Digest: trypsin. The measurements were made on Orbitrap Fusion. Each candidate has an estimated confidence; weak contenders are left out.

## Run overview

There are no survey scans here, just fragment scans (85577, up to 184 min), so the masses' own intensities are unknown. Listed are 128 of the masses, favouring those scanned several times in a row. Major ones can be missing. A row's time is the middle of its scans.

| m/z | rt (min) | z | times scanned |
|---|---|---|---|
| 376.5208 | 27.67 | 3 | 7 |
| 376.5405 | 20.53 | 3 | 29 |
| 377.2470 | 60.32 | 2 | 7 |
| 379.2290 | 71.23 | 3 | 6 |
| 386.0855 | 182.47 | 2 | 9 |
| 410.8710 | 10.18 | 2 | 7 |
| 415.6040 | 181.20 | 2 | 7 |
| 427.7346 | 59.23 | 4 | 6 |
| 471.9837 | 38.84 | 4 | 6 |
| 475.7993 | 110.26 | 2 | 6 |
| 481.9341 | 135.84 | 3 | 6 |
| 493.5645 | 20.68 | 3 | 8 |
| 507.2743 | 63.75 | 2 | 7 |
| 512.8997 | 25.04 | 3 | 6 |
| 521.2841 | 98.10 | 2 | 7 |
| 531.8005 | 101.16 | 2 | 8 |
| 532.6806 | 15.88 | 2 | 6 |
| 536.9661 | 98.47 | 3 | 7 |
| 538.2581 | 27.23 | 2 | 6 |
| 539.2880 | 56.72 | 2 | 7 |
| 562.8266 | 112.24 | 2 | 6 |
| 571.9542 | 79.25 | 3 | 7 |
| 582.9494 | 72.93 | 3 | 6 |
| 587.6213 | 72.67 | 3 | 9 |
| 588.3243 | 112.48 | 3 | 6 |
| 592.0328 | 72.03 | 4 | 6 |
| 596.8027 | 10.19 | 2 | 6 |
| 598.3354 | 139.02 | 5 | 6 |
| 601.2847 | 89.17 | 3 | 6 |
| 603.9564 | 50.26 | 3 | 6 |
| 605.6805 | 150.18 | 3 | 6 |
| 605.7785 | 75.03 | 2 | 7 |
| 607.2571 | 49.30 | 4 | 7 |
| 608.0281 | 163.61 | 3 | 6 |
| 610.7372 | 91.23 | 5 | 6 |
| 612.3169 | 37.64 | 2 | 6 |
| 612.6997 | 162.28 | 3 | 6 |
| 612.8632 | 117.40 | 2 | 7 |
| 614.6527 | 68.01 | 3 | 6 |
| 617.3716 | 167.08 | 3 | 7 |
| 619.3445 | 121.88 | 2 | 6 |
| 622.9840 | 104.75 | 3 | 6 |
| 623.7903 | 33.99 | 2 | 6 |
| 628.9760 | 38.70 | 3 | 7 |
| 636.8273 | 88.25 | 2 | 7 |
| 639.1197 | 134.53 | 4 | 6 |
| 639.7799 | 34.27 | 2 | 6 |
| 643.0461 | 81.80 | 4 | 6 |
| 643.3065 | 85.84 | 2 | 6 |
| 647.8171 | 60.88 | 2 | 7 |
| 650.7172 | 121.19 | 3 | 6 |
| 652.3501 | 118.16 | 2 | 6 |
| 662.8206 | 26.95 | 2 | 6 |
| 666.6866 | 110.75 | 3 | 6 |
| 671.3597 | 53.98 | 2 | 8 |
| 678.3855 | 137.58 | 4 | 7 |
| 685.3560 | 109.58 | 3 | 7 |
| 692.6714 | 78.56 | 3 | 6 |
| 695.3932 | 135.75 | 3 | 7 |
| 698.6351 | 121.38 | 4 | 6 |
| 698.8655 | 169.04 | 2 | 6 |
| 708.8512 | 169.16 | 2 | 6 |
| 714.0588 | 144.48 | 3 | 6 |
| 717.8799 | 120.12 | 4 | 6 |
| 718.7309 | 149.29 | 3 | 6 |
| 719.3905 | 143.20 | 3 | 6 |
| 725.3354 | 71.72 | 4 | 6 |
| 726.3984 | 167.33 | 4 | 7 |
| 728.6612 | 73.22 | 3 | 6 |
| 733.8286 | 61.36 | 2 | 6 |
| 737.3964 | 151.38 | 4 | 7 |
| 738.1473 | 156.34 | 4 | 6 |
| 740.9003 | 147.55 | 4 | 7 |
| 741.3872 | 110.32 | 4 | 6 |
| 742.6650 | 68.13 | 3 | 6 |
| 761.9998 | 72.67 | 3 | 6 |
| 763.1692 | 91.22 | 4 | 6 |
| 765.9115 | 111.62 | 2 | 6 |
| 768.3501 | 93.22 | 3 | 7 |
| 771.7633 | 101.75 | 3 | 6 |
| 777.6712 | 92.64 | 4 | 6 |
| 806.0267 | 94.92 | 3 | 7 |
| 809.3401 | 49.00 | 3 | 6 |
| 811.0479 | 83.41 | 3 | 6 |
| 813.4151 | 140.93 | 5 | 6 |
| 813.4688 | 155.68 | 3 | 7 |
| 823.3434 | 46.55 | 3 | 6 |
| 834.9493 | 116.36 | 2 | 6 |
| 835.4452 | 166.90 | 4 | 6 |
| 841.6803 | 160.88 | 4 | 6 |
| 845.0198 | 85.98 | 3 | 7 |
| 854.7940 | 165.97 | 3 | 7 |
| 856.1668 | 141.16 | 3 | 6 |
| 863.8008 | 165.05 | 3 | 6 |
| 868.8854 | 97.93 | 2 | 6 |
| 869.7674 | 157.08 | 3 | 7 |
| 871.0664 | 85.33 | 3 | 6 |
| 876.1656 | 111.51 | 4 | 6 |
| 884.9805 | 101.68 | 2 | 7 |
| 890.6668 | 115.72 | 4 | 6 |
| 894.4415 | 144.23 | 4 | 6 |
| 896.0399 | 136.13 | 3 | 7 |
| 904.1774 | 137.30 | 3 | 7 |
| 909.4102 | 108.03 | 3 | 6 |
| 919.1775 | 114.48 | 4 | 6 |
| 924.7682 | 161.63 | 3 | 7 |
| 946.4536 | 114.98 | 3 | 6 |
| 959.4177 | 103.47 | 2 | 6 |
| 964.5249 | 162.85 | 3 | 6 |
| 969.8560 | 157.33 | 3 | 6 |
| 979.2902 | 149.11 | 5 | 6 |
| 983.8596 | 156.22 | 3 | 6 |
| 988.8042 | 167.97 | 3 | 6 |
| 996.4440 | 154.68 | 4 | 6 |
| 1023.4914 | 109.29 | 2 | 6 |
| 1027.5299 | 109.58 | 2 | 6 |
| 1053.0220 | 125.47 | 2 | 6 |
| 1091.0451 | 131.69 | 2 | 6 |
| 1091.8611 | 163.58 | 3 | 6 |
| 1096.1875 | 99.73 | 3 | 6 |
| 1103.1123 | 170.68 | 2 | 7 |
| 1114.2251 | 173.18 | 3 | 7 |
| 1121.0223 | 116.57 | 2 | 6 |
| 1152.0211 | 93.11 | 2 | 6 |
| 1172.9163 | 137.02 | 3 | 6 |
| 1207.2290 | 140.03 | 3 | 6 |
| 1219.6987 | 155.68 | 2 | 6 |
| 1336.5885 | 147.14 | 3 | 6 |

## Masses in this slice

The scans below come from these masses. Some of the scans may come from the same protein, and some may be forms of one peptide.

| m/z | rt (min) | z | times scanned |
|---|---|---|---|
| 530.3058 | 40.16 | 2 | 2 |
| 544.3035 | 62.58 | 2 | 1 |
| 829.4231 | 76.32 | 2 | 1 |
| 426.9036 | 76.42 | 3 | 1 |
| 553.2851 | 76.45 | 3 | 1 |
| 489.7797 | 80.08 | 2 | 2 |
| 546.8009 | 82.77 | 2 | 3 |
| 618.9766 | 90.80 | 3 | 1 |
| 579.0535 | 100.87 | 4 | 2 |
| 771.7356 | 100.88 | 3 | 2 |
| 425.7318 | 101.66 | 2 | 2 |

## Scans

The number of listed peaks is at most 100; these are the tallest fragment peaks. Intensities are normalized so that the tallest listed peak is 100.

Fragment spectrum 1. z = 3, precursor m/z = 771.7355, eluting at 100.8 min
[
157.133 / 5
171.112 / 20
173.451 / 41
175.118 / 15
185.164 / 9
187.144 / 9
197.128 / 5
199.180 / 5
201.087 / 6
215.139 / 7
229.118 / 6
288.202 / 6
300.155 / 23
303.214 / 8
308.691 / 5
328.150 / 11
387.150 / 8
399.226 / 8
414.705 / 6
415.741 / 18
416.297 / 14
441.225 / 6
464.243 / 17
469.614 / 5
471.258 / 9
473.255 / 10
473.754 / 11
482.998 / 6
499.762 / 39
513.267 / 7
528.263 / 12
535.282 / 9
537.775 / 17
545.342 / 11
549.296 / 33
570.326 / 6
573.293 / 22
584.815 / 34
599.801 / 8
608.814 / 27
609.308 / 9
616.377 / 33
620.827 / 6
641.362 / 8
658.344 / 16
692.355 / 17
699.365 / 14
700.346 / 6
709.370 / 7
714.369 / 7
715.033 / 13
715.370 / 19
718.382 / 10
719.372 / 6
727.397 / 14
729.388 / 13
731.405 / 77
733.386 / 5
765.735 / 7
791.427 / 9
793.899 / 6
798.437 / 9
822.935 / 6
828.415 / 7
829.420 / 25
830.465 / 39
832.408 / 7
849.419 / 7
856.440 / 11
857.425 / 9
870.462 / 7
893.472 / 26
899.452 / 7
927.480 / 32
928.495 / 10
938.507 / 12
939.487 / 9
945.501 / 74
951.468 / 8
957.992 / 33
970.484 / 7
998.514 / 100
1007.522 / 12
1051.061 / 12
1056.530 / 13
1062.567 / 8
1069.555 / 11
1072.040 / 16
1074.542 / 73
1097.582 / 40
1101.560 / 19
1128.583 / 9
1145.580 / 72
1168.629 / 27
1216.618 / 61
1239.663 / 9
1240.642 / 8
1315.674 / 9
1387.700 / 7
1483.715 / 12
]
Best candidate: GIEVEKAEAAVAAEDVDAELKR
Confidence in the match: high
Labelled peaks:
- 171.112: b2+
- 175.118: y1+
- 201.087: int AE
- 229.118: int EV
- 300.155: b3+
- 303.214: y2+
- 308.691: y5++
- 387.150: int AAED
- 399.226: b4+
- 415.741: y7++
- 416.297: y3+
- 464.243: b9++
- 473.255: y8++
- 473.754: y8++ iso1
- 499.762: b10++
- 528.263: b5+
- 537.775: y9++
- 545.342: y4+
- 549.296: b11++
- 573.293: y10++
- 584.815: b12++
- 599.801: y11-H2O++
- 608.814: y11++
- 616.377: y5+
- 658.344: y12++
- 714.369: y6-NH3+
- 715.033: y20+++
- 715.370: y20+++ iso1
- 727.397: b7+
- 729.388: y14++
- 731.405: y6+
- 765.735: prec-H2O+++
- 793.899: y15++
- 829.420: y16++
- 830.465: y7+
- 849.419: b17++
- 856.440: b8+
- 893.472: y17++
- 927.480: b9+
- 945.501: y8+
- 957.992: y18++
- 998.514: b10+
- 1007.522: y19++
- 1056.530: y9-H2O+
- 1072.040: y20++
- 1074.542: y9+
- 1097.582: b11+
- 1128.583: y21++
- 1145.580: y10+
- 1168.629: b12+
- 1216.618: y11+
- 1239.663: b13+
- 1315.674: y12+
- 1483.715: b15+
Looks chimeric with: TPEIYFVGNSISSK (2+, m/z 771.40): b3+ 328.150, y7+ 692.355, y8+ 791.427, y10+ 1101.560

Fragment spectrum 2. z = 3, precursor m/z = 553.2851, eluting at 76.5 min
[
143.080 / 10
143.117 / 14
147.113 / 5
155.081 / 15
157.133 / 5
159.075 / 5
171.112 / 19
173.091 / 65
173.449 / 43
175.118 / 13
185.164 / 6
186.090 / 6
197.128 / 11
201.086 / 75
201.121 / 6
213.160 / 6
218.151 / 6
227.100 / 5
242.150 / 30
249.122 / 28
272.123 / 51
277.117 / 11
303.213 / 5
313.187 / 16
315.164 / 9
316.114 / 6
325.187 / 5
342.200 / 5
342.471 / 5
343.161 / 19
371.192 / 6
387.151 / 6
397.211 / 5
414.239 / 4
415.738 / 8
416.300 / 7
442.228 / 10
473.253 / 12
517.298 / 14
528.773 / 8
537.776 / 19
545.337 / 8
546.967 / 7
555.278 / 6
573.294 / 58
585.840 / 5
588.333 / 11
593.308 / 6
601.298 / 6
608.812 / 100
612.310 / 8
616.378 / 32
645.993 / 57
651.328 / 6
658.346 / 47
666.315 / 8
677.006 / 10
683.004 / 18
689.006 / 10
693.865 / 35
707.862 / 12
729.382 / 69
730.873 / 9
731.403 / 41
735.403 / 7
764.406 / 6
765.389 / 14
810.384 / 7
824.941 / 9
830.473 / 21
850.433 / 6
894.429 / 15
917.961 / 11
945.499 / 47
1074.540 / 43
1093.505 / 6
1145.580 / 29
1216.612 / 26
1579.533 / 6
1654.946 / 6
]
Against scan 1, the neutral mass is about 655.35 Da lighter. The peaks in common include that scan's y9+, y9++, y10+, y10++, y11+, y11++, y12++ and y14++. Shifted by that mass: that scan's b8+ to 201.086 (b2+ here), b9+ to 272.123 (b3+ here), b10+ to 343.161 (b4+ here), b11+ to 442.228 (b5+ here).
Best candidate: AEAAVAAEDVDAELKR
Confidence in the match: high
Labelled peaks:
- 143.080: int AA
- 143.117: int AV-CO
- 171.112: int AV
- 173.091: a2+
- 175.118: y1+
- 201.086: b2+
- 242.150: int AAV
- 272.123: b3+
- 303.213: y2+
- 313.187: int AAVA
- 315.164: a4+
- 316.114: int AED
- 343.161: b4+
- 371.192: int EAAV
- 387.151: int AAED
- 415.738: y7++
- 416.300: y3+
- 442.228: b5+
- 473.253: y8++
- 528.773: y9-H2O++
- 537.776: y9++
- 545.337: y4+
- 573.294: y10++
- 608.812: y11++
- 616.378: y5+
- 658.346: y12++
- 693.865: y13++
- 729.382: y14++
- 731.403: y6+
- 830.473: y7+
- 945.499: y8+
- 1074.540: y9+
- 1145.580: y10+
- 1216.612: y11+
Looks chimeric with: FETGEGLEKKNEDFAAEVAK (4+, m/z 553.78): y1+ 147.113, y2+ 218.151, b2+ 277.117, y5+ 517.298, y6+ 588.333, y7+ 735.403, y8+ 850.433

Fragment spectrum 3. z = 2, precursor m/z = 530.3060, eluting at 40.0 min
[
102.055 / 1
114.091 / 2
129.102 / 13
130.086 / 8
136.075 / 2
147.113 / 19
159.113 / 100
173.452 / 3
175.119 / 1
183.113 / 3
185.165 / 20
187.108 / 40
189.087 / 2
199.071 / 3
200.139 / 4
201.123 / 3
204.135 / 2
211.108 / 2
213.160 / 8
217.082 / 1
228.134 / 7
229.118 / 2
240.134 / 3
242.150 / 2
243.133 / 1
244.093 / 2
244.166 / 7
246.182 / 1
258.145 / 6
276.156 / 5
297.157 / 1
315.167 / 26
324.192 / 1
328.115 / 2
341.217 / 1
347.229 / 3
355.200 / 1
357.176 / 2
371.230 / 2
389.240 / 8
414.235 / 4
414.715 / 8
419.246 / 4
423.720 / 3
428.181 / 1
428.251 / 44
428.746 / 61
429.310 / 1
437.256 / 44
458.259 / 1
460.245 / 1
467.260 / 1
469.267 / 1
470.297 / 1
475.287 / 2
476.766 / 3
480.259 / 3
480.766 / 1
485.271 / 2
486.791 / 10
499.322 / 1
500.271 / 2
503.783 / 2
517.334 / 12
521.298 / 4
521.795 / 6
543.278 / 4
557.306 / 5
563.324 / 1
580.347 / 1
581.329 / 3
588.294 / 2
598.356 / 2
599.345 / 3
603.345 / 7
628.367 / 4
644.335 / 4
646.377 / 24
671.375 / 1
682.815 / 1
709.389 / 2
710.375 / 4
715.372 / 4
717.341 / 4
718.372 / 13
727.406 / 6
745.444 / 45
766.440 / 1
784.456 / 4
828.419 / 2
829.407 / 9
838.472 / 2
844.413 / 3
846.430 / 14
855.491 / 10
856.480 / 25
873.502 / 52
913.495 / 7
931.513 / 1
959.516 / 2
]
Best candidate: SVQVEKLEK
Confidence in the match: high
Labelled peaks:
- 102.055: immonium E
- 129.102: y1-H2O+
- 130.086: y1-NH3+
- 147.113: y1+
- 159.113: a2+
- 187.108: b2+
- 200.139: int VQ-CO
- 201.123: int VE-CO
- 211.108: int VE-H2O
- 228.134: int VQ
- 229.118: int VE
- 243.133: int LE
- 258.145: y2-H2O+
- 276.156: y2+
- 297.157: b3-H2O+
- 315.167: b3+
- 357.176: int QVE
- 371.230: y3-H2O+
- 389.240: y3+
- 414.235: b4+
- 428.251: y7-H2O++
- 428.746: y7-NH3++
- 437.256: y7++
- 470.297: int VEKL
- 485.271: int QVEK
- 486.791: y8++
- 499.322: y4-H2O+
- 500.271: int EKLE
- 517.334: y4+
- 521.298: prec-H2O++
- 521.795: prec-NH3++
- 543.278: b5+
- 628.367: y5-H2O+
- 646.377: y5+
- 671.375: b6+
- 745.444: y6+
- 766.440: b7-H2O+
- 784.456: b7+
- 855.491: y7-H2O+
- 856.480: y7-NH3+
- 873.502: y7+
- 913.495: b8+
Looks chimeric with: VLQDGAQTVK (2+, m/z 529.80): b2+ 213.160, y2+ 246.182, b3+ 341.217, y3+ 347.229, y4+ 475.287, y6+ 603.345, y7+ 718.372, y8+ 846.430, y9+ 959.516

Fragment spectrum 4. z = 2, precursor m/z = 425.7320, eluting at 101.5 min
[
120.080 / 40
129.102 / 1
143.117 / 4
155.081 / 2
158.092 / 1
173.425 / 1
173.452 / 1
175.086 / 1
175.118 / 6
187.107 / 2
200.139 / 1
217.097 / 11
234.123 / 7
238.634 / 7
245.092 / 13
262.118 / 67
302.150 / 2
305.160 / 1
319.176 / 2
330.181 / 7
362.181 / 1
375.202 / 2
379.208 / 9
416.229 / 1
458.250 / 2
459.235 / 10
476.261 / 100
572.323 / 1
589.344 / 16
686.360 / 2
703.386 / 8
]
Best candidate: FNIPGFR
Confidence in the match: fairly high
Other candidates: FNLPGFR (very low)
I/L variants: identical fragment masses.
Labelled peaks (top candidate):
- 120.080: immonium F
- 155.081: int PG
- 158.092: y1-NH3+
- 175.118: y1+
- 234.123: a2+
- 238.634: y4++
- 245.092: b2-NH3+
- 262.118: b2+
- 302.150: int PGF
- 305.160: y2-NH3+
- 362.181: y3-NH3+
- 375.202: b3+
- 379.208: y3+
- 458.250: y4-H2O+
- 459.235: y4-NH3+
- 476.261: y4+
- 572.323: y5-NH3+
- 589.344: y5+
- 686.360: y6-NH3+
- 703.386: y6+

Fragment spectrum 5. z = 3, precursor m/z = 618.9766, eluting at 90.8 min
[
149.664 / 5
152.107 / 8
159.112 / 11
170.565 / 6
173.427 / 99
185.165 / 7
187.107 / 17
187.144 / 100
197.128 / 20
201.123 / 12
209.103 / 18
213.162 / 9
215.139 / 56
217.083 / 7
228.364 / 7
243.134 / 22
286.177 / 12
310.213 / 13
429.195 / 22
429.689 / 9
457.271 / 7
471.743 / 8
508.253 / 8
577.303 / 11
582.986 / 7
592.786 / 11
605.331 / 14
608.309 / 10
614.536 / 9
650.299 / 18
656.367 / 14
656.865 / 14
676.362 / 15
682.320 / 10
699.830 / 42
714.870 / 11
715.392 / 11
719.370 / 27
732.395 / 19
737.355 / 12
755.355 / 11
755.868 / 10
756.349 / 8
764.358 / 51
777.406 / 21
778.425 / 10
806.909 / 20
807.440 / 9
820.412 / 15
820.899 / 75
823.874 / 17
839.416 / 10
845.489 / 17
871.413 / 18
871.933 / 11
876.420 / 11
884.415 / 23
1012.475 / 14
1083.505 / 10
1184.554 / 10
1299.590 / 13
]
Best candidate: LTIEVDTAQFEDAM[Oxidation]KK
Confidence in the match: high
Labelled peaks:
- 187.144: a2+
- 197.128: b2-H2O+
- 215.139: b2+
- 217.083: int DT
- 243.134: int IE
- 310.213: b3-H2O+
- 457.271: b4+
- 592.786: y10++
- 608.309: y5+
- 650.299: y11++
- 699.830: y12++
- 737.355: y6+
- 755.355: y13-H2O++
- 764.358: y13++
- 820.899: y14++
- 839.416: y15-CH4SO++
- 871.413: y15++
- 884.415: y7+
- 1012.475: y8+
- 1083.505: y9+
- 1184.554: y10+
- 1299.590: y11+

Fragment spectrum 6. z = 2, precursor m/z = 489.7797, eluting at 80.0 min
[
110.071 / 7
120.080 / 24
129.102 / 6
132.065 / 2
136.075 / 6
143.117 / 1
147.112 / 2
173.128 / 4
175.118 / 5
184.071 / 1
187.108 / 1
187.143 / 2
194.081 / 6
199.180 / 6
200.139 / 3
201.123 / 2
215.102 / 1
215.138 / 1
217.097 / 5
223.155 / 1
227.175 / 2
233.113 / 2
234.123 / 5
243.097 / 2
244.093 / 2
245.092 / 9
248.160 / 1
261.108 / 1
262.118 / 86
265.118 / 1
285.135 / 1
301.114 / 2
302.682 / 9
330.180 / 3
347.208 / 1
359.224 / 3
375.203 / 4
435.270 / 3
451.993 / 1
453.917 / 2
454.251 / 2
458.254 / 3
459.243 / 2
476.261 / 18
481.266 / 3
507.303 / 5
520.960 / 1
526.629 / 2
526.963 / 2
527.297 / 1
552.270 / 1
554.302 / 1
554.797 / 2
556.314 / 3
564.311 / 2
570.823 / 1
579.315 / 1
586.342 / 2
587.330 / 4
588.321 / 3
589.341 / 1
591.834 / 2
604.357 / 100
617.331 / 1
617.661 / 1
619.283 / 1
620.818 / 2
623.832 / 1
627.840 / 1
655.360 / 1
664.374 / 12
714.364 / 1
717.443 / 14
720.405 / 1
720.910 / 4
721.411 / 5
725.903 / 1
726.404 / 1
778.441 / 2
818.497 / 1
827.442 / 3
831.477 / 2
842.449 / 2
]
Against scan 4, the neutral mass is about 128.10 Da heavier. Recurring here: scan 4's b2+ and b3+. Shifted by that mass, divided by the ion's charge: that scan's y3+ to 507.303 (y4+ here), y4+ to 604.357 (y5+ here), y4++ to 302.682 (y5++ here), y5+ to 717.443 (y6+ here), y6+ to 831.477 (y7+ here).
Best candidate: FNIPGFRK
Confidence in the match: high
Labelled peaks:
- 120.080: immonium F
- 129.102: y1-H2O+
- 147.112: y1+
- 234.123: a2+
- 245.092: b2-NH3+
- 262.118: b2+
- 302.682: y5++
- 347.208: a3+
- 359.224: y6++
- 375.203: b3+
- 458.254: int PGFR
- 481.266: prec-NH3++
- 507.303: y4+
- 587.330: y5-NH3+
- 604.357: y5+
- 717.443: y6+
- 831.477: y7+

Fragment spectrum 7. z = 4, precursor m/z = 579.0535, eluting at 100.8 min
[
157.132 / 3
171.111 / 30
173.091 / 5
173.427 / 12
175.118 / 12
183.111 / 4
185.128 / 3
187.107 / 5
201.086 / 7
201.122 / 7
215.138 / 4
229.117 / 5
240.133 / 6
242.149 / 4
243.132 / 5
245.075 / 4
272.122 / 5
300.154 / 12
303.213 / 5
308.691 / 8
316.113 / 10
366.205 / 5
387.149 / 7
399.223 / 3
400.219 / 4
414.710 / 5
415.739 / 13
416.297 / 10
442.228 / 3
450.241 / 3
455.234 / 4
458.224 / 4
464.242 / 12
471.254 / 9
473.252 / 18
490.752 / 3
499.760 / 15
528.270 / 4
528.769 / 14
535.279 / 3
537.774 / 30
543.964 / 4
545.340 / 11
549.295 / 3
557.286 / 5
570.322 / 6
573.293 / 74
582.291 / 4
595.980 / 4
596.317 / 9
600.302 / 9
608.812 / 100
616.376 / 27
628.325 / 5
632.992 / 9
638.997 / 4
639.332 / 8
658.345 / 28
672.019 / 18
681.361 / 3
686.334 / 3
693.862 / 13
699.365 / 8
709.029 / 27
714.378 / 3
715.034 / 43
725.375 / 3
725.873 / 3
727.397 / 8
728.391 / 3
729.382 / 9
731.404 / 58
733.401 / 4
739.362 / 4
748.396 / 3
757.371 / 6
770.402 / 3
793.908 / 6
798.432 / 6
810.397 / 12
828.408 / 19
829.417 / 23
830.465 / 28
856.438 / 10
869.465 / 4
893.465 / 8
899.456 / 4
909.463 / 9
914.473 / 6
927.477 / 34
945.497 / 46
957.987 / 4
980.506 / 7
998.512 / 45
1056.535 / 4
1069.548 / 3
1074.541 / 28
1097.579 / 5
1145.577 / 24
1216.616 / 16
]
The same neutral mass as scan 1, at another charge and at about the same time. Shared peaks include that scan's y11++, y12++, y14++, y15++, y16++, y17++, y18++ and y20+++.
Best candidate: GIEVEKAEAAVAAEDVDAELKR
Confidence in the match: high
Labelled peaks:
- 171.111: b2+
- 173.091: int AE-CO
- 175.118: y1+
- 201.086: int AE
- 201.122: int EV-CO
- 215.138: int IE-CO
- 229.117: int EV
- 242.149: int AAV
- 243.132: int IE
- 245.075: int ED
- 272.122: int AEA
- 300.154: b3+
- 303.213: y2+
- 308.691: y5++
- 316.113: int AED
- 366.205: y6++
- 387.149: int AAED
- 399.223: b4+
- 400.219: int KAEA
- 415.739: y7++
- 416.297: y3+
- 455.234: b9-H2O++
- 458.224: int EKAE
- 464.242: b9++
- 473.252: y8++
- 490.752: b10-H2O++
- 499.760: b10++
- 528.270: b5+
- 528.769: y9-H2O++
- 537.774: y9++
- 545.340: y4+
- 549.295: b11++
- 573.293: y10++
- 595.980: y17+++
- 596.317: y17+++ iso1
- 600.302: y11-NH3++
- 608.812: y11++
- 616.376: y5+
- 638.997: y18+++
- 639.332: b6-NH3+
- 658.345: y12++
- 672.019: y19+++
- 693.862: y13++
- 714.378: y6-NH3+
- 715.034: y20+++
- 727.397: b7+
- 729.382: y14++
- 731.404: y6+
- 793.908: y15++
- 829.417: y16++
- 830.465: y7+
- 856.438: b8+
- 893.465: y17++
- 909.463: b9-H2O+
- 927.477: b9+
- 945.497: y8+
- 957.987: y18++
- 980.506: b10-H2O+
- 998.512: b10+
- 1056.535: y9-H2O+
- 1074.541: y9+
- 1097.579: b11+
- 1145.577: y10+
- 1216.616: y11+

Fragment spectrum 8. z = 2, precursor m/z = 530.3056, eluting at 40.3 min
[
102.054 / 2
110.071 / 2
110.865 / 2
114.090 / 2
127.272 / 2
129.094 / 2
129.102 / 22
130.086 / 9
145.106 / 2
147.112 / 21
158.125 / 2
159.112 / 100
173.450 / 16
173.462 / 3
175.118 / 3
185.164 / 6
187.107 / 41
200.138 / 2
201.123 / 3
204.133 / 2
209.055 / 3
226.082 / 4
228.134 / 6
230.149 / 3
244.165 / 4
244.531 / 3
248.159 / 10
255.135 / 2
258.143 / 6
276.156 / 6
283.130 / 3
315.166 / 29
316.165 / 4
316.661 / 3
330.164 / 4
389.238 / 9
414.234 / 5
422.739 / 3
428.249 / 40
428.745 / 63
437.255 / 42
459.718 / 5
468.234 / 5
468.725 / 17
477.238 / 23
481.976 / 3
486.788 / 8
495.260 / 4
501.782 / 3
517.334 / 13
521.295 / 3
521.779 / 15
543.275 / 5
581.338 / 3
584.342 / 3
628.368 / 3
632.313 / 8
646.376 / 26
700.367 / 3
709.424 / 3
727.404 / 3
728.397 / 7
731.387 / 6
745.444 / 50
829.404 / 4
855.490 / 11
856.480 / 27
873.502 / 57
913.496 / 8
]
The same precursor as scan 3 and at about the same time. Shared peaks include that scan's y2+, y3+, y4+, y5+, y6+, y7+, y7++ and y8++.
Best candidate: SVQVEKLEK
Confidence in the match: high
Labelled peaks:
- 102.054: immonium E
- 129.102: y1-H2O+
- 130.086: y1-NH3+
- 147.112: y1+
- 159.112: a2+
- 187.107: b2+
- 200.138: int VQ-CO
- 228.134: int VQ
- 258.143: y2-H2O+
- 276.156: y2+
- 315.166: b3+
- 389.238: y3+
- 414.234: b4+
- 428.249: y7-H2O++
- 428.745: y7-NH3++
- 437.255: y7++
- 486.788: y8++
- 517.334: y4+
- 521.295: prec-H2O++
- 543.275: b5+
- 628.368: y5-H2O+
- 646.376: y5+
- 745.444: y6+
- 855.490: y7-H2O+
- 856.480: y7-NH3+
- 873.502: y7+
- 913.496: b8+

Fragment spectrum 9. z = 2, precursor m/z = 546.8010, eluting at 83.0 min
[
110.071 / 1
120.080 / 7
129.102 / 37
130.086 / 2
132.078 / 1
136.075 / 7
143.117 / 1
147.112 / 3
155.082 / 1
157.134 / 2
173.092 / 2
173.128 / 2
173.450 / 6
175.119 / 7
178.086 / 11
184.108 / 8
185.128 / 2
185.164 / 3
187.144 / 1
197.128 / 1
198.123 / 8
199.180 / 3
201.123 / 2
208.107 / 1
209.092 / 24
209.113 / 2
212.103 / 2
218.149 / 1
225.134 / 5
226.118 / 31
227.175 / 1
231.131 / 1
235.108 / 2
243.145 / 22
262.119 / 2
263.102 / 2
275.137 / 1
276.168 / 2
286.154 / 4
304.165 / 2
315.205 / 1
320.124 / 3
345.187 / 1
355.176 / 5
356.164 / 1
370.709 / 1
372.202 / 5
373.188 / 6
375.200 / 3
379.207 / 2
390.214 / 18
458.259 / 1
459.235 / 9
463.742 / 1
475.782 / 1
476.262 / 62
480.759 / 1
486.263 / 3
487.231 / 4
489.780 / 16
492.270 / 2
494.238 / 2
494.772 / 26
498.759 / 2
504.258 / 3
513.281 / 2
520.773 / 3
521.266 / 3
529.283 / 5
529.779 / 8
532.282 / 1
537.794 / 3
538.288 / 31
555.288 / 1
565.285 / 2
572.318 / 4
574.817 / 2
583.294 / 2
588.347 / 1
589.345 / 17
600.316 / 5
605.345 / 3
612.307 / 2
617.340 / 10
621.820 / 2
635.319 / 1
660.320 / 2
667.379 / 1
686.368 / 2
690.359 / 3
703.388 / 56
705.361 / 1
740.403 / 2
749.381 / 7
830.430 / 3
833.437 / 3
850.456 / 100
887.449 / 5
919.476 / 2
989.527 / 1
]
Relative to scan 4, this peptide measures about 242.14 Da heavier. Shared peaks include scan 4's y1+, y3+, y4+, y5+ and y6+. Shifted by that mass: that scan's b2+ to 504.258 (b4+ here), b3+ to 617.340 (b5+ here).
Best candidate: NKFNIPGFR
Confidence in the match: high
Labelled peaks:
- 120.080: immonium F
- 155.082: int PG
- 175.119: y1+
- 225.134: b2-H2O+
- 226.118: b2-NH3+
- 243.145: b2+
- 262.119: int FN
- 276.168: int KF
- 372.202: b3-H2O+
- 373.188: b3-NH3+
- 375.200: int FNI
- 379.207: y3+
- 390.214: b3+
- 459.235: y4-NH3+
- 476.262: y4+
- 487.231: b4-NH3+
- 489.780: y8++
- 504.258: b4+
- 537.794: prec-H2O++
- 538.288: prec-NH3++
- 572.318: y5-NH3+
- 589.345: y5+
- 600.316: b5-NH3+
- 617.340: b5+
- 686.368: y6-NH3+
- 703.388: y6+
- 833.437: y7-NH3+
- 850.456: y7+

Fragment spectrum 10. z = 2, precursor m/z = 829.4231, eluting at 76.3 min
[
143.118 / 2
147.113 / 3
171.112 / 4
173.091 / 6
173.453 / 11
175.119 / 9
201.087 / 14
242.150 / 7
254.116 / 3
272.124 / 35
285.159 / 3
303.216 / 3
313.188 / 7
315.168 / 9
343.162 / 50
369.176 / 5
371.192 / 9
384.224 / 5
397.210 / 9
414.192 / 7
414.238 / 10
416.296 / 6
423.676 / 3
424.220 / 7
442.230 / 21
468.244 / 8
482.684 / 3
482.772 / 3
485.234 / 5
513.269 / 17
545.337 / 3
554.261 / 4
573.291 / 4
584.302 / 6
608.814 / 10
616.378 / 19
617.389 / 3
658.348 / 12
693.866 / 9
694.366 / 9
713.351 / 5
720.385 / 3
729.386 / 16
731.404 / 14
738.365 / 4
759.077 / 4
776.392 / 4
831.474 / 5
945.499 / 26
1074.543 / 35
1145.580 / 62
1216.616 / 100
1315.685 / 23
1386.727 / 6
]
The same neutral mass as scan 2, at another charge and at about the same time. Shared peaks include that scan's y9+, y10+, y10++, y11+, y11++, y12++, y13++ and y14++.
Best candidate: AEAAVAAEDVDAELKR
Confidence in the match: high
Labelled peaks:
- 143.118: int AV-CO
- 171.112: int AV
- 173.091: a2+
- 175.119: y1+
- 201.087: b2+
- 242.150: int AAV
- 254.116: b3-H2O+
- 272.124: b3+
- 303.216: y2+
- 313.188: int AAVA
- 315.168: a4+
- 343.162: b4+
- 371.192: int EAAV
- 414.238: a5+
- 416.296: y3+
- 424.220: b5-H2O+
- 442.230: b5+
- 513.269: b6+
- 545.337: y4+
- 573.291: y10++
- 584.302: b7+
- 608.814: y11++
- 616.378: y5+
- 658.348: y12++
- 693.866: y13++
- 694.366: y13++ iso1
- 713.351: b8+
- 720.385: y14-H2O++
- 729.386: y14++
- 731.404: y6+
- 945.499: y8+
- 1074.543: y9+
- 1145.580: y10+
- 1216.616: y11+
- 1315.685: y12+
- 1386.727: y13+

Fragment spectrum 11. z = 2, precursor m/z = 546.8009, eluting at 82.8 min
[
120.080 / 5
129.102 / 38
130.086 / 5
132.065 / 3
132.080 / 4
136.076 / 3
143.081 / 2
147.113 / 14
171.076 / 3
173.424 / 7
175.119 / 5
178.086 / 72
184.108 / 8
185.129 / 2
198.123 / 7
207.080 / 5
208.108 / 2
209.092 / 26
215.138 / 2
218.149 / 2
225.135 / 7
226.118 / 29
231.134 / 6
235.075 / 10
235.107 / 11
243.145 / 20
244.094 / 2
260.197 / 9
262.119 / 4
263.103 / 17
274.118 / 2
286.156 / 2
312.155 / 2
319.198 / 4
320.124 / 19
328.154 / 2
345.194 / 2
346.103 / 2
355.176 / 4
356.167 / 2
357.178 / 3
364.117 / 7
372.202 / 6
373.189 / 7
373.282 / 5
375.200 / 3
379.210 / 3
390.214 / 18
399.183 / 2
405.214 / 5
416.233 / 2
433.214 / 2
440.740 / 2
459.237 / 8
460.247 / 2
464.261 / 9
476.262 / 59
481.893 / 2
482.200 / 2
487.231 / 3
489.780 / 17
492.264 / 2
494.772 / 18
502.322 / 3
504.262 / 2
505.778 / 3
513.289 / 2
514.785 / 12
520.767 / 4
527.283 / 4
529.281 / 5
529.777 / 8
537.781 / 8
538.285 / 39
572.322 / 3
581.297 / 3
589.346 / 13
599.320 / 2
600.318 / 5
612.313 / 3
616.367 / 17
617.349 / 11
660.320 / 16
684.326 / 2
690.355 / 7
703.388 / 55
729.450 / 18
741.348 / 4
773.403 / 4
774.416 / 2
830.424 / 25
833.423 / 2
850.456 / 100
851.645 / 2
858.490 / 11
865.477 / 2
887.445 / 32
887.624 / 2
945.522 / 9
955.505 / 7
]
The same precursor as scan 9 and at about the same time. Recurring here: that scan's b5+, y1+, y3+, y4+, y5+, y6+, y7+ and y8++.
Best candidate: NKFNIPGFR
Confidence in the match: high
Labelled peaks:
- 120.080: immonium F
- 175.119: y1+
- 225.135: b2-H2O+
- 226.118: b2-NH3+
- 243.145: b2+
- 262.119: int FN
- 372.202: b3-H2O+
- 373.189: b3-NH3+
- 375.200: int FNI
- 379.210: y3+
- 390.214: b3+
- 459.237: y4-NH3+
- 476.262: y4+
- 487.231: b4-NH3+
- 489.780: y8++
- 504.262: b4+
- 538.285: prec-NH3++
- 572.322: y5-NH3+
- 589.346: y5+
- 600.318: b5-NH3+
- 617.349: b5+
- 703.388: y6+
- 833.423: y7-NH3+
- 850.456: y7+

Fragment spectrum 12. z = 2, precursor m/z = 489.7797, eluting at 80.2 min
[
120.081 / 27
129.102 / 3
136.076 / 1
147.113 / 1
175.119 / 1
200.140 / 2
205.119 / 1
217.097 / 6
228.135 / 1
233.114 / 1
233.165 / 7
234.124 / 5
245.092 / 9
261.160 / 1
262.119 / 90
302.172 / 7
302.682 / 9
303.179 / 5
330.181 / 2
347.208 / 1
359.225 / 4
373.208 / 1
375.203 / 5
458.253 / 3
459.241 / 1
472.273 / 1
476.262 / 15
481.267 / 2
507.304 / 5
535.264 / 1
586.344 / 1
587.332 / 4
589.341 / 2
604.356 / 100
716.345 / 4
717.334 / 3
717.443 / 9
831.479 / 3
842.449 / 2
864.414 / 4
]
The same precursor as scan 6 and at about the same time. The peaks in common include scan 6's b3+, y1+, y4+, y5+, y5++, y6+, y6++ and y7+.
Best candidate: FNIPGFRK
Confidence in the match: high
Labelled peaks:
- 120.081: immonium F
- 129.102: y1-H2O+
- 147.113: y1+
- 200.140: int NI-CO
- 228.135: int NI
- 234.124: a2+
- 245.092: b2-NH3+
- 262.119: b2+
- 302.682: y5++
- 347.208: a3+
- 359.225: y6++
- 375.203: b3+
- 458.253: int PGFR
- 481.267: prec-NH3++
- 507.304: y4+
- 587.332: y5-NH3+
- 604.356: y5+
- 717.443: y6+
- 831.479: y7+

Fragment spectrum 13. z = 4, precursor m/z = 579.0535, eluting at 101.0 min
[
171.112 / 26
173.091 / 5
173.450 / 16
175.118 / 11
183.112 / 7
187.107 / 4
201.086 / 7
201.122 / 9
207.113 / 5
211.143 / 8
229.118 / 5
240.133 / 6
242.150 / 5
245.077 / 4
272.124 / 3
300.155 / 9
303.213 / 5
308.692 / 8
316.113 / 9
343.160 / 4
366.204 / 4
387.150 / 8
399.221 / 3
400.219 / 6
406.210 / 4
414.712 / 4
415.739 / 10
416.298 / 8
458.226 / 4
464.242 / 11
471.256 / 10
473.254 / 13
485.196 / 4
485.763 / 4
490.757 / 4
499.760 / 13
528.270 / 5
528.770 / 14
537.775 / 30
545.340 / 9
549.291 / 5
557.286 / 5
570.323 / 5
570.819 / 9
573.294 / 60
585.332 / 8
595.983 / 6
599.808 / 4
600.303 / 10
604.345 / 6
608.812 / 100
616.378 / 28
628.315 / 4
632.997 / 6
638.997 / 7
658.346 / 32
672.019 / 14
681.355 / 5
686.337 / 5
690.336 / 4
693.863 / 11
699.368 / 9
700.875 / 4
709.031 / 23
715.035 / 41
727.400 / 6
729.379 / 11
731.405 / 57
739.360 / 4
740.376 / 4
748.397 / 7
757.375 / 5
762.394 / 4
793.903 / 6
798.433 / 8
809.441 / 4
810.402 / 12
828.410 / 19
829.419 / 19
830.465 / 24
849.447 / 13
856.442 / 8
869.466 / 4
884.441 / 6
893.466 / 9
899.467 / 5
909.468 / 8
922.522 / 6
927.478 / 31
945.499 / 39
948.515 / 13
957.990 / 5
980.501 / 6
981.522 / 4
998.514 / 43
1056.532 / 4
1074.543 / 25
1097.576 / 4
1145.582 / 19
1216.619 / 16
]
The same precursor as scan 7 and at about the same time. Shared peaks include that scan's y15++, y16++, y17++, y17+++, y18++, y18+++, y19+++ and y20+++.
Best candidate: GIEVEKAEAAVAAEDVDAELKR
Confidence in the match: high
Labelled peaks:
- 171.112: b2+
- 173.091: int AE-CO
- 175.118: y1+
- 201.086: int AE
- 201.122: int EV-CO
- 229.118: int EV
- 242.150: int AAV
- 245.077: int ED
- 272.124: int AEA
- 300.155: b3+
- 303.213: y2+
- 308.692: y5++
- 316.113: int AED
- 343.160: int AEAA
- 366.204: y6++
- 387.150: int AAED
- 399.221: b4+
- 400.219: int KAEA
- 406.210: y11+++
- 415.739: y7++
- 416.298: y3+
- 458.226: int EKAE
- 464.242: b9++
- 473.254: y8++
- 490.757: b10-H2O++
- 499.760: b10++
- 528.270: b5+
- 528.770: y9-H2O++
- 537.775: y9++
- 545.340: y4+
- 549.291: b11++
- 573.294: y10++
- 595.983: y17+++
- 599.808: y11-H2O++
- 600.303: y11-NH3++
- 608.812: y11++
- 616.378: y5+
- 638.997: y18+++
- 658.346: y12++
- 672.019: y19+++
- 693.863: y13++
- 715.035: y20+++
- 727.400: b7+
- 729.379: y14++
- 731.405: y6+
- 793.903: y15++
- 829.419: y16++
- 830.465: y7+
- 856.442: b8+
- 893.466: y17++
- 909.468: b9-H2O+
- 927.478: b9+
- 945.499: y8+
- 957.990: y18++
- 980.501: b10-H2O+
- 998.514: b10+
- 1056.532: y9-H2O+
- 1074.543: y9+
- 1097.576: b11+
- 1145.582: y10+
- 1216.619: y11+

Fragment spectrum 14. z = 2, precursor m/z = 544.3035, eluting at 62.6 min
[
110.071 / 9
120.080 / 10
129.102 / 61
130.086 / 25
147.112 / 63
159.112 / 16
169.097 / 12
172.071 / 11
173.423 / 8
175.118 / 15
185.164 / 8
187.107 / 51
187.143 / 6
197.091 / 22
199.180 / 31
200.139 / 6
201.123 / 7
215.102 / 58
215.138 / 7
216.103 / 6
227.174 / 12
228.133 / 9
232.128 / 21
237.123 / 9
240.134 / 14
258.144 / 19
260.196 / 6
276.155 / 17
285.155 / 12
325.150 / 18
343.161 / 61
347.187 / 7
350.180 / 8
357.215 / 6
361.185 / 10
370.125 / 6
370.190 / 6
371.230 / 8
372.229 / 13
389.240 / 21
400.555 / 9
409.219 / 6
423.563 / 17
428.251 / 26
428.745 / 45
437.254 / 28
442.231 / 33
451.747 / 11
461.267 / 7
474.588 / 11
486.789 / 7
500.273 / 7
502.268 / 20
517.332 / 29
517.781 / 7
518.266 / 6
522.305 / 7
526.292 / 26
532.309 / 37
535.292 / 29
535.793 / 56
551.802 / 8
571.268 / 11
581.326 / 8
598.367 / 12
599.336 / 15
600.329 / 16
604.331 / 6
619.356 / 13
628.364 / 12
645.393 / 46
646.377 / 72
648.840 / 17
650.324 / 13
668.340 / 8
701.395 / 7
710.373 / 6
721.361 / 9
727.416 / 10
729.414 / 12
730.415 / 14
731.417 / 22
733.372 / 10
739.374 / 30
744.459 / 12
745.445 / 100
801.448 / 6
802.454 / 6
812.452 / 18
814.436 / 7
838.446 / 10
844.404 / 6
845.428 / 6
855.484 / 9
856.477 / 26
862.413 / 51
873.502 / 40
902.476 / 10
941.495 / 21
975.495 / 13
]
Best candidate: [Formyl]-SVQVEKLEK
Confidence in the match: low
Other candidates: S[Formyl]VQVEKLEK (low)
Too few site-determining ions to place the modification firmly.
Labelled peaks (top candidate):
- 129.102: y1-H2O+
- 130.086: y1-NH3+
- 147.112: y1+
- 187.107: a2+
- 197.091: b2-H2O+
- 200.139: int VQ-CO
- 215.102: b2+
- 216.103: b2+ iso1
- 228.133: int VQ
- 258.144: y2-H2O+
- 276.155: y2+
- 325.150: b3-H2O+
- 343.161: b3+
- 357.215: int VEK
- 371.230: y3-H2O+
- 389.240: y3+
- 428.251: y7-H2O++
- 428.745: y7-NH3++
- 437.254: y7++
- 442.231: b4+
- 486.789: y8++
- 500.273: int EKLE
- 517.332: y4+
- 535.292: prec-H2O++
- 535.793: prec-NH3++
- 571.268: b5+
- 628.364: y5-H2O+
- 646.377: y5+
- 745.445: y6+
- 812.452: b7+
- 855.484: y7-H2O+
- 856.477: y7-NH3+
- 873.502: y7+
- 941.495: b8+

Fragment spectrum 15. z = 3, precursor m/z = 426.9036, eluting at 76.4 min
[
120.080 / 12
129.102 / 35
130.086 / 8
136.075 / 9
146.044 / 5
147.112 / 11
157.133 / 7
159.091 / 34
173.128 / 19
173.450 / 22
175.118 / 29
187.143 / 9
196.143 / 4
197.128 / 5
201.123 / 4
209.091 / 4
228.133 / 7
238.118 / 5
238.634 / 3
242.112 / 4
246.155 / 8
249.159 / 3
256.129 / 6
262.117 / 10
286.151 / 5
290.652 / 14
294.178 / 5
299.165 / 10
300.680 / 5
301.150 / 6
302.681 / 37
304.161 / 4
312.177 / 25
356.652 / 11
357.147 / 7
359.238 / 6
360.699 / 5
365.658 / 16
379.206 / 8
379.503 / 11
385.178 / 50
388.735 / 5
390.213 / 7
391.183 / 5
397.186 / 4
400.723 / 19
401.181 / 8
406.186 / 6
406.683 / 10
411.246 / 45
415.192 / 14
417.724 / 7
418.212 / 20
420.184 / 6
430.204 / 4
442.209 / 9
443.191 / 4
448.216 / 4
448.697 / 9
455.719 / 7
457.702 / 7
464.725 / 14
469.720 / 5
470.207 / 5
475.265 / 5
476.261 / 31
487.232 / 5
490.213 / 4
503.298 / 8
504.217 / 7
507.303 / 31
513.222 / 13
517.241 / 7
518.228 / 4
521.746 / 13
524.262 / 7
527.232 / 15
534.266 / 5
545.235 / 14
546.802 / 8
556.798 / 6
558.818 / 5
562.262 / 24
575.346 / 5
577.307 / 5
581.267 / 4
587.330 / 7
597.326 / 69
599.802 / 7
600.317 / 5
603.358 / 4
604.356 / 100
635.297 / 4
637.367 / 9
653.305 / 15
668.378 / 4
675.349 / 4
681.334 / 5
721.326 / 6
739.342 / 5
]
Compared with scan 6, this peptide measures about 300.14 Da heavier. Shared peaks include that scan's y1+, y4+, y5+ and y5++. Shifted by that mass: scan 6's b2+ to 562.262 (b4+ here), b3+ to 675.349 (b5+ here).
Best candidate: NK[Carboxymethyl]FNIPGFRK
Confidence in the match: medium
Labelled peaks:
- 120.080: immonium F
- 129.102: y1-H2O+
- 130.086: y1-NH3+
- 147.112: y1+
- 301.150: b2+
- 302.681: y5++
- 430.204: b3-H2O+
- 448.216: b3+
- 507.303: y4+
- 534.266: a4+
- 545.235: b4-NH3+
- 562.262: b4+
- 587.330: y5-NH3+
- 604.356: y5+
- 675.349: b5+

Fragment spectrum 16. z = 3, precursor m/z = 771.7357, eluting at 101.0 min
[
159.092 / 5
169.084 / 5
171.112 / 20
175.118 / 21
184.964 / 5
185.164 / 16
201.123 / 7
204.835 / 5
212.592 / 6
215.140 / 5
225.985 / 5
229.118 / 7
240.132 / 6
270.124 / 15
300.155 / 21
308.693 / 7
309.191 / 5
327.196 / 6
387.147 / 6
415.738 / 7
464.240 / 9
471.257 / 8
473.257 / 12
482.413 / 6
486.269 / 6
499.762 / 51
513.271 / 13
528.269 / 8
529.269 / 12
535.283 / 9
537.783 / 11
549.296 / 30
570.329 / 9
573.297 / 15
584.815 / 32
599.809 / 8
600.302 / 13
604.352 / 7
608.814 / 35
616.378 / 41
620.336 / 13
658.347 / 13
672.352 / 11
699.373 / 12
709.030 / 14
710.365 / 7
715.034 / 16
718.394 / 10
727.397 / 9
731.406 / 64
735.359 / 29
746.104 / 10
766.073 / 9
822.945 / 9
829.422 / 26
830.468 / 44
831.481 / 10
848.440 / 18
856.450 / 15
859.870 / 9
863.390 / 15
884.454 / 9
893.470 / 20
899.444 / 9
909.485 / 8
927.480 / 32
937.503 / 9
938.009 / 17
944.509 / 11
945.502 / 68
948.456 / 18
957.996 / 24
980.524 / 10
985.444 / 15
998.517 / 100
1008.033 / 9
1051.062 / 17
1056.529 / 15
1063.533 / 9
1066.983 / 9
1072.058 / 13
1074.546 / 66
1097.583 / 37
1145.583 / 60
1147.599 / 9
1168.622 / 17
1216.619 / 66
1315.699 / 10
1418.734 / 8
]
Same neutral mass as scan 7, in a different charge state and at about the same time. The peaks in common include that scan's y10++, y11+, y11++, y12++, y16++, y17++, y18++ and y20+++.
Best candidate: GIEVEKAEAAVAAEDVDAELKR
Confidence in the match: high
Labelled peaks:
- 171.112: b2+
- 175.118: y1+
- 201.123: int EV-CO
- 229.118: int EV
- 300.155: b3+
- 308.693: y5++
- 415.738: y7++
- 464.240: b9++
- 473.257: y8++
- 499.762: b10++
- 528.269: b5+
- 529.269: y9-NH3++
- 537.783: y9++
- 549.296: b11++
- 573.297: y10++
- 584.815: b12++
- 599.809: y11-H2O++
- 600.302: y11-NH3++
- 608.814: y11++
- 616.378: y5+
- 620.336: b13++
- 658.347: y12++
- 710.365: b7-NH3+
- 715.034: y20+++
- 727.397: b7+
- 731.406: y6+
- 766.073: prec-NH3+++
- 829.422: y16++
- 830.468: y7+
- 856.450: b8+
- 884.454: y17-H2O++
- 893.470: y17++
- 927.480: b9+
- 945.502: y8+
- 957.996: y18++
- 998.517: b10+
- 1056.529: y9-H2O+
- 1063.533: y20-NH3++
- 1072.058: y20++
- 1074.546: y9+
- 1097.583: b11+
- 1145.583: y10+
- 1168.622: b12+
- 1216.619: y11+
- 1315.699: y12+

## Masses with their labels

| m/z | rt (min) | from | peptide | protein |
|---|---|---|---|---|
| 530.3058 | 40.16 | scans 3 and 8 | SVQVEKLEK | tig |
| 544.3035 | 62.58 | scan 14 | [Formyl]-SVQVEKLEK (site uncertain) | tig |
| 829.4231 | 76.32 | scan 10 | AEAAVAAEDVDAELKR | tig |
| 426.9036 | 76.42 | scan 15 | NK[Carboxymethyl]FNIPGFRK (uncertain) | tig, if the peptide is right |
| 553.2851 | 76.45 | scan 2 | AEAAVAAEDVDAELKR | tig |
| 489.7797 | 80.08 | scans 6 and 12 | FNIPGFRK | tig |
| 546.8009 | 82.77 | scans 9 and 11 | NKFNIPGFR | tig |
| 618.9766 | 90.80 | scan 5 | LTIEVDTAQFEDAM[Oxidation]KK | tig |
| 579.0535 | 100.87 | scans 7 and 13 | GIEVEKAEAAVAAEDVDAELKR | tig |
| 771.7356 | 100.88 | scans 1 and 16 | GIEVEKAEAAVAAEDVDAELKR | tig |
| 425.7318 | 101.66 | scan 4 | FNIPGFR | tig |

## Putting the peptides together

- Scans 1, 2, 3, 4, 5, 6, 7, 8, 9, 10, 11, 12, 13, 14 and 16: 7 peptides of Trigger factor (tig, A0A3E2VFI7, Enterocloster citroniae). These scans cover residues 2-10, 15-30, 37-46 and 123-144 of its 428 residues. Scan 15 may belong here too.